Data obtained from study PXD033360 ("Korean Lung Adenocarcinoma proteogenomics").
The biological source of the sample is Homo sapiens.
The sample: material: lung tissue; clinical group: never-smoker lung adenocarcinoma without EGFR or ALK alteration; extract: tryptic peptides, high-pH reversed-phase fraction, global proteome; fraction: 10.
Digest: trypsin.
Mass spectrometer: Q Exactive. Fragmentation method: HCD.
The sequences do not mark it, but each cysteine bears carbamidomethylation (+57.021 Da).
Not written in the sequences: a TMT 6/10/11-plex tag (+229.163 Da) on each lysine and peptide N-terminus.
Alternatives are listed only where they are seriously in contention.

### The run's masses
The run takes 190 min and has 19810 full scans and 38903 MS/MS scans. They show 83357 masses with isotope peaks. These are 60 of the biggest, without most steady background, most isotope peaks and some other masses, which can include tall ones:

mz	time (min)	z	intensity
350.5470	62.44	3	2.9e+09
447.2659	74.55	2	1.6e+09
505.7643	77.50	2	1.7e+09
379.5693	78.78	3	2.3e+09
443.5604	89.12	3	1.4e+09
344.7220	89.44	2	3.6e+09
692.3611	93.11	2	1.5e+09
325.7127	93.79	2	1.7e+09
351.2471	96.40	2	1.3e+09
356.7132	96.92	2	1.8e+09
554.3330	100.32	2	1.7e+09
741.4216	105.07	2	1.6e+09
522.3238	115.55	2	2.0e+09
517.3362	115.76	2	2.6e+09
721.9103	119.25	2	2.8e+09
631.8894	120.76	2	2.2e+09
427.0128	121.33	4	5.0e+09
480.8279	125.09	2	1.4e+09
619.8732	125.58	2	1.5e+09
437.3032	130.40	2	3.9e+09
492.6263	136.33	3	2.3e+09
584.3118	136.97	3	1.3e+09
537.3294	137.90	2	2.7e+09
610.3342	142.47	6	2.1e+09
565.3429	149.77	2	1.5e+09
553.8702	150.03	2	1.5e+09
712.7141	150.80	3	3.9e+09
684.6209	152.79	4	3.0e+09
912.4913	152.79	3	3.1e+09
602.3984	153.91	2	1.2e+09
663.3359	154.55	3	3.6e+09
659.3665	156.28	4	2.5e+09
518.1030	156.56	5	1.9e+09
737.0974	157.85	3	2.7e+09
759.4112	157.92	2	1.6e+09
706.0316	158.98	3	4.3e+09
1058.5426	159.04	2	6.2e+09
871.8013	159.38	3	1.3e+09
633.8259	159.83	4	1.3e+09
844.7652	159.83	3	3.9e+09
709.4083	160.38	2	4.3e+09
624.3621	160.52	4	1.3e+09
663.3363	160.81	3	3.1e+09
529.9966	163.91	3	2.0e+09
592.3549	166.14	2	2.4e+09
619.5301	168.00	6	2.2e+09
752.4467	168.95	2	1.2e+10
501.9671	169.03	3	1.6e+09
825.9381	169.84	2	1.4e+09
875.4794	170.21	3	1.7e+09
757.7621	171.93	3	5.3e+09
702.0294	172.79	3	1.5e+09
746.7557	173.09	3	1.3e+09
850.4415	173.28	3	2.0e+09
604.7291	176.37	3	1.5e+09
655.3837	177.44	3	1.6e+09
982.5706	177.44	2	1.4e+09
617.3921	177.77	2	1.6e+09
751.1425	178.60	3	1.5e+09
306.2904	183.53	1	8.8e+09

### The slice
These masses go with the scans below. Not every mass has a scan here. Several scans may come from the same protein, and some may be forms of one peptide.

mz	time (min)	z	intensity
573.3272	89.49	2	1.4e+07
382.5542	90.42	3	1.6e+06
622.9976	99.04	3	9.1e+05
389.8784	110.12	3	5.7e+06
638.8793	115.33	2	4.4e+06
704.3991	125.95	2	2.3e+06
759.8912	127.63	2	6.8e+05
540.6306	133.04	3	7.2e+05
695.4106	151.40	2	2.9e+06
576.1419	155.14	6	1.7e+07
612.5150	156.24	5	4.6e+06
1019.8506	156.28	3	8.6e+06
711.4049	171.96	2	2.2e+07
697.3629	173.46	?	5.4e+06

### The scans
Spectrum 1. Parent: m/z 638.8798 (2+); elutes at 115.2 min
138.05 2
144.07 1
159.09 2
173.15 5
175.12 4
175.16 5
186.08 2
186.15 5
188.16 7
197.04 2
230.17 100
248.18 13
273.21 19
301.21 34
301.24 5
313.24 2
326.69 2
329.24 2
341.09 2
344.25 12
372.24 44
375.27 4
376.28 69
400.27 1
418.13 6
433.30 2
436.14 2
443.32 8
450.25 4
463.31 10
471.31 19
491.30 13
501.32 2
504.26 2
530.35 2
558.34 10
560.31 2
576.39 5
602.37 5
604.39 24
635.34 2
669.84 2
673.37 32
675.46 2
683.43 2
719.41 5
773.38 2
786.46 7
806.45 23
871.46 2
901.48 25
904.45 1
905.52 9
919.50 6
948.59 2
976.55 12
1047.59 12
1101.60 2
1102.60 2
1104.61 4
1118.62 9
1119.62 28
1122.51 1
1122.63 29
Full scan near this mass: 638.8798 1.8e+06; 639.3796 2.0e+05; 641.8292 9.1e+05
Rank 1: AAVSDLDK
Estimated probability: 99%
Protein: Zinc finger FYVE domain-containing protein 16 (ZFYVE16, Q7Z3T8)
Peak labels: [(376.28, "y1"), (491.30, "y2"), (604.39, "y3"), (719.41, "y4"), (806.45, "y5"), (905.52, "y6"), (976.55, "y7"), (301.21, "b1"), (372.24, "b2"), (471.31, "b3"), (558.34, "b4"), (673.37, "b5"), (786.46, "b6"), (901.48, "b7"), (273.21, "a1"), (344.25, "a2"), (443.32, "a3"), (530.35, "a4"), (230.17, "whole tag")]

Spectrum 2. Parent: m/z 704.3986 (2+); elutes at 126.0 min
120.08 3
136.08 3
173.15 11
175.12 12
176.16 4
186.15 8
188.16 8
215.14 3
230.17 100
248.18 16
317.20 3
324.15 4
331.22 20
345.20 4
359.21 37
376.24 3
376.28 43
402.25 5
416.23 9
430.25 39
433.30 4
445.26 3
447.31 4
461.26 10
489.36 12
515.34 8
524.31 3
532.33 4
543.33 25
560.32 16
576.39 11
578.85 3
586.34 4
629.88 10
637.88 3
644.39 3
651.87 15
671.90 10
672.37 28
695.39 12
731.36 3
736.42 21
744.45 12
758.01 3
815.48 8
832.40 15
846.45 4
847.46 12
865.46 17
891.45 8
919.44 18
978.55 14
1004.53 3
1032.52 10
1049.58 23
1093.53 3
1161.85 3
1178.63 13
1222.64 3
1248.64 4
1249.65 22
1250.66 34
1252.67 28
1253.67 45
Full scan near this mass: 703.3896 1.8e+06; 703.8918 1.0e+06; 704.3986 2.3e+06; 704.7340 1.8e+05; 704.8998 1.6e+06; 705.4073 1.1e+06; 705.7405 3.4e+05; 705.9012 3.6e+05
Rank 1: EALECSLK
Estimated probability: 99%
Protein: Endoplasmic reticulum transmembrane helix translocase (ATP13A1, Q9HD20)
Peak labels: [(376.28, "y1"), (489.36, "y2"), (576.39, "y3"), (736.42, "y4"), (865.46, "y5"), (978.55, "y6"), (1049.58, "y7"), (359.21, "b1"), (430.25, "b2"), (543.33, "b3"), (672.37, "b4"), (832.40, "b5"), (919.44, "b6"), (1032.52, "b7"), (847.46, "y5-18"), (331.22, "a1"), (402.25, "a2"), (515.34, "a3"), (891.45, "a6"), (1004.53, "a7"), (695.39, "parent-18(2+)"), (230.17, "whole tag")]

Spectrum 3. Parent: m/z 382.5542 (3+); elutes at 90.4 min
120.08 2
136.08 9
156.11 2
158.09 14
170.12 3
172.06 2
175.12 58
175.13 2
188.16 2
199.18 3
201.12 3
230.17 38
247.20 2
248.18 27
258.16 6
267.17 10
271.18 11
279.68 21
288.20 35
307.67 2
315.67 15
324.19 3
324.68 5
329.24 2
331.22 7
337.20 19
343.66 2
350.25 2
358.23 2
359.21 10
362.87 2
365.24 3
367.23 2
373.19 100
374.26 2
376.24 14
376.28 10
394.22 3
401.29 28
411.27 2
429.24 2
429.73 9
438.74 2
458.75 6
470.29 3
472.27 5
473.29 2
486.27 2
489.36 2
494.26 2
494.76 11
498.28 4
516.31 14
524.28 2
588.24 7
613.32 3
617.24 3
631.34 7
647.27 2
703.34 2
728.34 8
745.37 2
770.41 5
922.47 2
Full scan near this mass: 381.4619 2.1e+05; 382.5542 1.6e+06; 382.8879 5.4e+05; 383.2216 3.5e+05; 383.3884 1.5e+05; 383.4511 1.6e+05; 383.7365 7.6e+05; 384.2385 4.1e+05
Rank 1: ERDDILR
Estimated probability: 99%
Protein: Vinculin (VCL, P18206)
Peak labels: [(175.12, "y1"), (288.20, "y2"), (401.29, "y3"), (516.31, "y4"), (631.34, "y5"), (394.22, "y6(2+)"), (359.21, "b1"), (258.16, "b2(2+)"), (315.67, "b3(2+)"), (745.37, "b4"), (373.19, "b4(2+)"), (429.73, "b5(2+)"), (486.27, "b6(2+)"), (158.09, "y1-17"), (271.18, "y2-17"), (770.41, "y6-17"), (498.28, "b2-17"), (613.32, "b3-17"), (728.34, "b4-17"), (331.22, "a1"), (230.17, "whole tag")]

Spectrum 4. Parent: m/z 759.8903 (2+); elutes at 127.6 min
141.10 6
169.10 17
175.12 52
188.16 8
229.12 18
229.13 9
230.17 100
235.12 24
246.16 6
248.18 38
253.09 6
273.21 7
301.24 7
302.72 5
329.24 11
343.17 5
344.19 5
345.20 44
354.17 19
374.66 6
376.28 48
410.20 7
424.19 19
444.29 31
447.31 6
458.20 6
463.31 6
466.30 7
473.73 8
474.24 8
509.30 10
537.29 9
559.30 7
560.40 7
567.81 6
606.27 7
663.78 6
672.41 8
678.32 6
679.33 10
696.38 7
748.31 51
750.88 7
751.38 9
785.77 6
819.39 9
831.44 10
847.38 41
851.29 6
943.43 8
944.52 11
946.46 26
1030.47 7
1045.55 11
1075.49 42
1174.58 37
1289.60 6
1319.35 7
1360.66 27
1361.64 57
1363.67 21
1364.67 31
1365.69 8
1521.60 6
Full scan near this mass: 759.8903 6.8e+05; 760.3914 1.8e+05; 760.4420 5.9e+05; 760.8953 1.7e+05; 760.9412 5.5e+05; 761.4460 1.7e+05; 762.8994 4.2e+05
Rank 1: DECNVVEVVAR
Estimated probability: 99%
Protein: Nucleoplasmin-3 (NPM3, O75607)
Peak labels: [(175.12, "y1"), (246.16, "y2"), (444.29, "y4"), (672.41, "y6"), (1045.55, "y9"), (345.20, "b1"), (474.24, "b2"), (748.31, "b4"), (847.38, "b5"), (946.46, "b6"), (1075.49, "b7"), (229.13, "y2-17"), (606.27, "a3"), (819.39, "a5"), (750.88, "parent-18(2+)"), (751.38, "parent-17(2+)"), (230.17, "whole tag")]

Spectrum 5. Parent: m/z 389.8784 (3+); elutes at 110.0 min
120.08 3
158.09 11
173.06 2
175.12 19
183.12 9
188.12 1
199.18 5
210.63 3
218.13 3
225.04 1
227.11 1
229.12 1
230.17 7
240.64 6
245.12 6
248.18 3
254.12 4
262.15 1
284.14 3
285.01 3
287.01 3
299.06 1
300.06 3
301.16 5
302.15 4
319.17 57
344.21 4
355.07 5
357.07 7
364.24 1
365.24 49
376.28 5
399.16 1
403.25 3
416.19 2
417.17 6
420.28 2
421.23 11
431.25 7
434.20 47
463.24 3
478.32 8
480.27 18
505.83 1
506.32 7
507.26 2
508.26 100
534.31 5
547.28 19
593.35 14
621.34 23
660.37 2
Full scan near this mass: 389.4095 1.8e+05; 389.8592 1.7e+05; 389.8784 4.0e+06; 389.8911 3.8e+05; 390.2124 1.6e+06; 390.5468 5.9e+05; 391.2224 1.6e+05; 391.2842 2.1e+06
Rank 1: DYLIDGSR
Estimated probability: 99%
Protein: Vinculin (VCL, P18206)
Peak labels: [(175.12, "y1"), (262.15, "y2"), (319.17, "y3"), (434.20, "y4"), (547.28, "y5"), (660.37, "y6"), (508.26, "b2"), (621.34, "b3"), (158.09, "y1-17"), (245.12, "y2-17"), (301.16, "y3-18"), (302.15, "y3-17"), (416.19, "y4-18"), (417.17, "y4-17"), (480.27, "a2"), (593.35, "a3"), (173.06, "int(DG)"), (229.12, "int(ID)"), (230.17, "whole tag")]

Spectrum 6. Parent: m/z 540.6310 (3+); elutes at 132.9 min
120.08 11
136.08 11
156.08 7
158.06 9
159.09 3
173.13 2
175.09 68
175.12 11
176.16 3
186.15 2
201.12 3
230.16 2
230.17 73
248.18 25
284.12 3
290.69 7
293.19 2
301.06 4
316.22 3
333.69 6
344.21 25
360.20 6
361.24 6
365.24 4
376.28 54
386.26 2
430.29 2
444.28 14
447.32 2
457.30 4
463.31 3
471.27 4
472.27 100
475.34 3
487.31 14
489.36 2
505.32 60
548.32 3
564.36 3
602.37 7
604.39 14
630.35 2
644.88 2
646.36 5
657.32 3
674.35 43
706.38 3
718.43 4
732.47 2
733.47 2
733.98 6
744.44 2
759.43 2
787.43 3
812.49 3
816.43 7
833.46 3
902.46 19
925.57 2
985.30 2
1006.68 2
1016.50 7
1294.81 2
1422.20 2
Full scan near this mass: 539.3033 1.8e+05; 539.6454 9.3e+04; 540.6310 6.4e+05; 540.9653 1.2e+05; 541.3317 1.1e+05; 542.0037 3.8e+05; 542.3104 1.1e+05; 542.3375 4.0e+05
Rank 1: NQW[Oxidation]IDNVEK
Estimated probability: 90%
Protein: Vinculin (VCL, P18206)
Peak labels: [(376.28, "y1"), (505.32, "y2"), (604.39, "y3"), (718.43, "y4"), (833.46, "y5"), (344.21, "b1"), (472.27, "b2"), (674.35, "b3"), (787.43, "b4"), (902.46, "b5"), (1016.50, "b6"), (487.31, "y2-18"), (816.43, "y5-17"), (657.32, "b3-17"), (316.22, "a1"), (444.28, "a2"), (646.36, "a3"), (759.43, "a4"), (159.09, "W immonium"), (230.17, "whole tag")]

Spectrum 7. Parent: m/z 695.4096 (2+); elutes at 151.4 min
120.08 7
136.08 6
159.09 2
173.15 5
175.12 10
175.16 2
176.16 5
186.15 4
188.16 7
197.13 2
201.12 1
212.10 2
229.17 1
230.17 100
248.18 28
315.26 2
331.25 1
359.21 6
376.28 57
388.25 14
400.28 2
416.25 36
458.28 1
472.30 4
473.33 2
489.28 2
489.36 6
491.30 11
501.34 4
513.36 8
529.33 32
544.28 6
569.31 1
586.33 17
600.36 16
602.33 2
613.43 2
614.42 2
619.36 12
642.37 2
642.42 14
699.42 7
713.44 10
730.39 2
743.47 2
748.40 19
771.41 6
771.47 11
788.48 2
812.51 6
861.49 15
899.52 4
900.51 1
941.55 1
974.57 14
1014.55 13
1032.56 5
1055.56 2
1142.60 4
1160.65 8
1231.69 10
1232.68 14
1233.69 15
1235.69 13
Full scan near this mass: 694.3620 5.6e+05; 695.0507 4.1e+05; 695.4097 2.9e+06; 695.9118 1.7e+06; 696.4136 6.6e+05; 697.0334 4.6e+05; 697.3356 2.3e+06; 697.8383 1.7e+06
Rank 1: WLIEQDK
Estimated probability: 99%
Protein: Pumilio homolog 3 (PUM3, Q15397)
Peak labels: [(376.28, "y1"), (491.30, "y2"), (619.36, "y3"), (748.40, "y4"), (861.49, "y5"), (974.57, "y6"), (416.25, "b1"), (529.33, "b2"), (642.42, "b3"), (771.47, "b4"), (899.52, "b5"), (1014.55, "b6"), (602.33, "y3-17"), (730.39, "y4-18"), (388.25, "a1"), (501.34, "a2"), (614.42, "a3"), (743.47, "a4"), (159.09, "W immonium"), (230.17, "whole tag")]

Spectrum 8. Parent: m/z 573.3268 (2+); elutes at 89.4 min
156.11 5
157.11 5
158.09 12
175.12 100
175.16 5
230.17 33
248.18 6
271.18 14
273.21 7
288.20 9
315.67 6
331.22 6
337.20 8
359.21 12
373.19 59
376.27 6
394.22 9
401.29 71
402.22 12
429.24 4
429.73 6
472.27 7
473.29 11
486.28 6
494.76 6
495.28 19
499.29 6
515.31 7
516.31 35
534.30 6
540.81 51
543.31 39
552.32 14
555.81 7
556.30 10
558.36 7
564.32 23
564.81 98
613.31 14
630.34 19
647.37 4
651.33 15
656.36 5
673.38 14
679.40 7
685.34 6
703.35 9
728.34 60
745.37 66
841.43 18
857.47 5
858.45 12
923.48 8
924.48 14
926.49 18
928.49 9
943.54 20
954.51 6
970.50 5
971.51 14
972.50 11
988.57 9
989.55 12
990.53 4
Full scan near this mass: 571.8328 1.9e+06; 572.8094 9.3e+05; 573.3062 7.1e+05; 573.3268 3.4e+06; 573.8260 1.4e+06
The same neutral mass as scan 3, in a different charge state. Shared peaks include that scan's b4(2+), b5(2+), b6(2+), y1, y2, y3, y4 and y6(2+).
Rank 1: ERDDILR
Estimated probability: 95%
Protein: Vinculin (VCL, P18206)
Peak labels: [(175.12, "y1"), (288.20, "y2"), (401.29, "y3"), (516.31, "y4"), (394.22, "y6(2+)"), (359.21, "b1"), (515.31, "b2"), (630.34, "b3"), (745.37, "b4"), (373.19, "b4(2+)"), (858.45, "b5"), (429.73, "b5(2+)"), (486.28, "b6(2+)"), (157.11, "y1-18"), (158.09, "y1-17"), (271.18, "y2-17"), (499.29, "y4-17"), (613.31, "b3-17"), (728.34, "b4-17"), (841.43, "b5-17"), (954.51, "b6-17"), (331.22, "a1"), (564.32, "parent-18(2+)"), (564.81, "parent-17(2+)"), (230.17, "whole tag")]

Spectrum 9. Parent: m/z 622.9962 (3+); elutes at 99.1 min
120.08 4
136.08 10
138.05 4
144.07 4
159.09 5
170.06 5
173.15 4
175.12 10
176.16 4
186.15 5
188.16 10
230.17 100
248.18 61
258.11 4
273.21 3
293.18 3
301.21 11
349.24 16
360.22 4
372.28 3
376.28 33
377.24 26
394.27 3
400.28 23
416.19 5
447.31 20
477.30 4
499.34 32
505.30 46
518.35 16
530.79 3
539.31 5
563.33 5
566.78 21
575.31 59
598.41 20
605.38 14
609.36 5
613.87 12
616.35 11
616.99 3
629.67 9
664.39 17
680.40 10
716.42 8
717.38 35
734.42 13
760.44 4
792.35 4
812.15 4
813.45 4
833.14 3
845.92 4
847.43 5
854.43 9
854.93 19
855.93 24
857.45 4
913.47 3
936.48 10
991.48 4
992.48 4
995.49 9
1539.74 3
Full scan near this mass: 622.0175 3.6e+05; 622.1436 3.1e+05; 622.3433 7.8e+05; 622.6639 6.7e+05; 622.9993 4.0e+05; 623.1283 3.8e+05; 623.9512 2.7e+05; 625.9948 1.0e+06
Rank 1: FQPDGRSDESAAK as its M+1 isotope
Estimated probability: 99%
Protein: Pumilio homolog 3 (PUM3, Q15397)
Peak labels: [(376.28, "y1"), (447.31, "y2"), (518.35, "y3"), (605.38, "y4"), (734.42, "y5"), (936.48, "y7"), (575.31, "y9(2+)"), (377.24, "b1"), (505.30, "b2"), (717.38, "b4"), (566.78, "b8(2+)"), (716.42, "y5-18"), (913.47, "b6-17"), (349.24, "a1"), (477.30, "a2"), (616.99, "parent-17(3+)"), (416.19, "int(DGRS)"), (120.08, "F immonium"), (230.17, "whole tag")]

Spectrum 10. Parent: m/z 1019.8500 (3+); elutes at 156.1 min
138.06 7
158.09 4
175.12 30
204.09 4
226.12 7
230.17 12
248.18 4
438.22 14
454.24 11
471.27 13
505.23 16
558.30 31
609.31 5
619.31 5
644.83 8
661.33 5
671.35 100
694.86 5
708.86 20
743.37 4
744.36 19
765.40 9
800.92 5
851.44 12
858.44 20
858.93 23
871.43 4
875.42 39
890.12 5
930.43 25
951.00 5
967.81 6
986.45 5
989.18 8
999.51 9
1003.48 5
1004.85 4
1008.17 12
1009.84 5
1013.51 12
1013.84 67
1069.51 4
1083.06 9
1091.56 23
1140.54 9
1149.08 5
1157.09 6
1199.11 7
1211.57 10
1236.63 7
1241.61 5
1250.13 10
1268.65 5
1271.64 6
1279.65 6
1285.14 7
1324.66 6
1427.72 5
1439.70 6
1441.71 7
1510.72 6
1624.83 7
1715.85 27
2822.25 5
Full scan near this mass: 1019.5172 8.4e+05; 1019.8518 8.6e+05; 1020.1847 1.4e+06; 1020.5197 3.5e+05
Rank 1: CDRVDQLTAQLADLAARGEGESPQAR as its M+1 isotope
Estimated probability: 99%
Protein: Vinculin (VCL, P18206)
Peak labels: [(175.12, "y1"), (471.27, "y4"), (558.30, "y5"), (744.36, "y7"), (930.43, "y9"), (671.35, "y13(2+)"), (1091.56, "y21(2+)"), (1149.08, "y22(2+)"), (851.44, "y24(3+)"), (505.23, "b2"), (661.33, "b3"), (875.42, "b5"), (438.22, "b5(2+)"), (1003.48, "b6"), (609.31, "b8(2+)"), (644.83, "b9(2+)"), (708.86, "b10(2+)"), (765.40, "b11(2+)"), (800.92, "b12(2+)"), (1715.85, "b13"), (858.44, "b13(2+)"), (1157.09, "b19(2+)"), (1250.13, "b21(2+)"), (1441.71, "b25(2+)"), (158.09, "y1-17"), (454.24, "y4-17"), (1069.51, "y10-17"), (1140.54, "y11-17"), (1211.57, "y12-17"), (1324.66, "y13-17"), (1439.70, "y14-17"), (1510.72, "y15-17"), (1083.06, "y21-17(2+)"), (743.37, "b4-17"), (986.45, "b6-17"), (1271.64, "b9-17"), (1241.61, "b21-17(2+)"), (1285.14, "b22-17(2+)"), (1013.51, "parent-18(3+)"), (1013.84, "parent-17(3+)"), (226.12, "int(PQ)"), (230.17, "whole tag"), (858.93, "b13(2+)+i")]

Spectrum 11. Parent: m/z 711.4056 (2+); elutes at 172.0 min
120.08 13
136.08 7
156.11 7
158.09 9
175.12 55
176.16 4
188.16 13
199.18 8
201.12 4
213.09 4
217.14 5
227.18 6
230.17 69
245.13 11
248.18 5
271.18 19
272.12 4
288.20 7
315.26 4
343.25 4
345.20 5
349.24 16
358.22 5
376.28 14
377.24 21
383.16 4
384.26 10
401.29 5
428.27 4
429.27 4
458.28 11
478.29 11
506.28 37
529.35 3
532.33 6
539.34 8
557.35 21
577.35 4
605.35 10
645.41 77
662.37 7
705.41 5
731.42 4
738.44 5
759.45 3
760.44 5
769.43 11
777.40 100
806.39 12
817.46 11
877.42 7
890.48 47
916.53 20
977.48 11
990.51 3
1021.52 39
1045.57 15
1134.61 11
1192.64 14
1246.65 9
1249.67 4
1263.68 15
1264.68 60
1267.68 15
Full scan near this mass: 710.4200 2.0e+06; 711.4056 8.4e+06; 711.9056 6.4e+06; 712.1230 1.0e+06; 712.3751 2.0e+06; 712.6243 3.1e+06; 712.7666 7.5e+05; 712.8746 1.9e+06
Rank 1: FEVGDIMLIR
Estimated probability: 99%
Protein: Purine nucleoside phosphorylase (PNP, P00491)
Peak labels: [(175.12, "y1"), (288.20, "y2"), (401.29, "y3"), (532.33, "y4"), (645.41, "y5"), (760.44, "y6"), (817.46, "y7"), (916.53, "y8"), (1045.57, "y9"), (377.24, "b1"), (506.28, "b2"), (605.35, "b3"), (662.37, "b4"), (777.40, "b5"), (890.48, "b6"), (1021.52, "b7"), (1134.61, "b8"), (158.09, "y1-17"), (271.18, "y2-17"), (384.26, "y3-17"), (349.24, "a1"), (478.29, "a2"), (577.35, "a3"), (199.18, "int(LI-28)"), (217.14, "int(IM-28)"), (227.18, "int(LI)"), (245.13, "int(IM)"), (272.12, "int(VGD)"), (358.22, "int(IML)"), (120.08, "F immonium"), (230.17, "whole tag")]

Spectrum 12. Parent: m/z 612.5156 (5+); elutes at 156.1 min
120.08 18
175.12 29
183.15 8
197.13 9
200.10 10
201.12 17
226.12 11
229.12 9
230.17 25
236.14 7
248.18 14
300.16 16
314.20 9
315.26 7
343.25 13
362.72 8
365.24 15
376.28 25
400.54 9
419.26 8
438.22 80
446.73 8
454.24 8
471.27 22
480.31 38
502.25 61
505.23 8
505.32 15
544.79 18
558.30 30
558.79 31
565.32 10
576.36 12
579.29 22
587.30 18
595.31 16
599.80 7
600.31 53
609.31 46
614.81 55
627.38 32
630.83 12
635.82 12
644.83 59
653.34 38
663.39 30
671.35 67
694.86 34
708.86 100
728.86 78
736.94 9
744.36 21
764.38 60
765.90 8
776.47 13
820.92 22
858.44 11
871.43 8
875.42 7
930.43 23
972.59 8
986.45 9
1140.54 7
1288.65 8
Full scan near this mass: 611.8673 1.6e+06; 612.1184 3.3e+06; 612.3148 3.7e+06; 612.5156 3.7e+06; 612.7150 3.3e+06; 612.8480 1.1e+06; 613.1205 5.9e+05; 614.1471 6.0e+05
Rank 1: CDRVDQLTAQLADLAARGEGESPQAR as its M+2 isotope
Estimated probability: 99%
Protein: Vinculin (VCL, P18206)
Peak labels: [(175.12, "y1"), (471.27, "y4"), (236.14, "y4(2+)"), (558.30, "y5"), (744.36, "y7"), (930.43, "y9"), (579.29, "y11(2+)"), (614.81, "y12(2+)"), (671.35, "y13(2+)"), (728.86, "y14(2+)"), (764.38, "y15(2+)"), (820.92, "y16(2+)"), (505.23, "b2"), (875.42, "b5"), (438.22, "b5(2+)"), (502.25, "b6(2+)"), (558.79, "b7(2+)"), (609.31, "b8(2+)"), (1288.65, "b9"), (644.83, "b9(2+)"), (708.86, "b10(2+)"), (858.44, "b13(2+)"), (454.24, "y4-17"), (1140.54, "y11-17"), (986.45, "b6-17"), (600.31, "b8-18(2+)"), (635.82, "b9-18(2+)"), (200.10, "int(AQ)"), (201.12, "int(DL-28)"), (226.12, "int(PQ)"), (229.12, "int(DL)"), (300.16, "int(LAD)"), (230.17, "whole tag")]

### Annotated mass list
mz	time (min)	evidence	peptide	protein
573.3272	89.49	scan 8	ERDDILR	VCL
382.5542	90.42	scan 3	ERDDILR	VCL
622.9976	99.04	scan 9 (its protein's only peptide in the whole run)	FQPDGRSDESAAK as its M+1 isotope	PUM3 (rests on one peptide)
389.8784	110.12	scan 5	DYLIDGSR	VCL
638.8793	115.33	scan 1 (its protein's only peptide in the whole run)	AAVSDLDK	ZFYVE16 (rests on one peptide)
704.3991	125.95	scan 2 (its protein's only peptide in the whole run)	EALECSLK	ATP13A1 (rests on one peptide)
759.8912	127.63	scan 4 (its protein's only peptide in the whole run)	DECNVVEVVAR	NPM3 (rests on one peptide)
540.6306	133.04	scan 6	NQW[Oxidation]IDNVEK	VCL
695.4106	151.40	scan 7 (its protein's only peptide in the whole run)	WLIEQDK	PUM3 (rests on one peptide)
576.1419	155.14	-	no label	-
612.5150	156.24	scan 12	CDRVDQLTAQLADLAARGEGESPQAR as its M+2 isotope	VCL
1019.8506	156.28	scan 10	CDRVDQLTAQLADLAARGEGESPQAR as its M+1 isotope	VCL
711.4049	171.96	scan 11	FEVGDIMLIR	PNP
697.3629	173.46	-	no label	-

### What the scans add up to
- Scans 3, 5, 6, 8, 10 and 12: 4 peptides of Vinculin (VCL, P18206). These scans cover residues 106-113, 427-433, 545-570 and 700-708 of its 1134 residues.
- Scans 7 and 9: 2 peptides of Pumilio homolog 3 (PUM3, Q15397). These scans cover residues 94-106 and 560-566 of its 648 residues.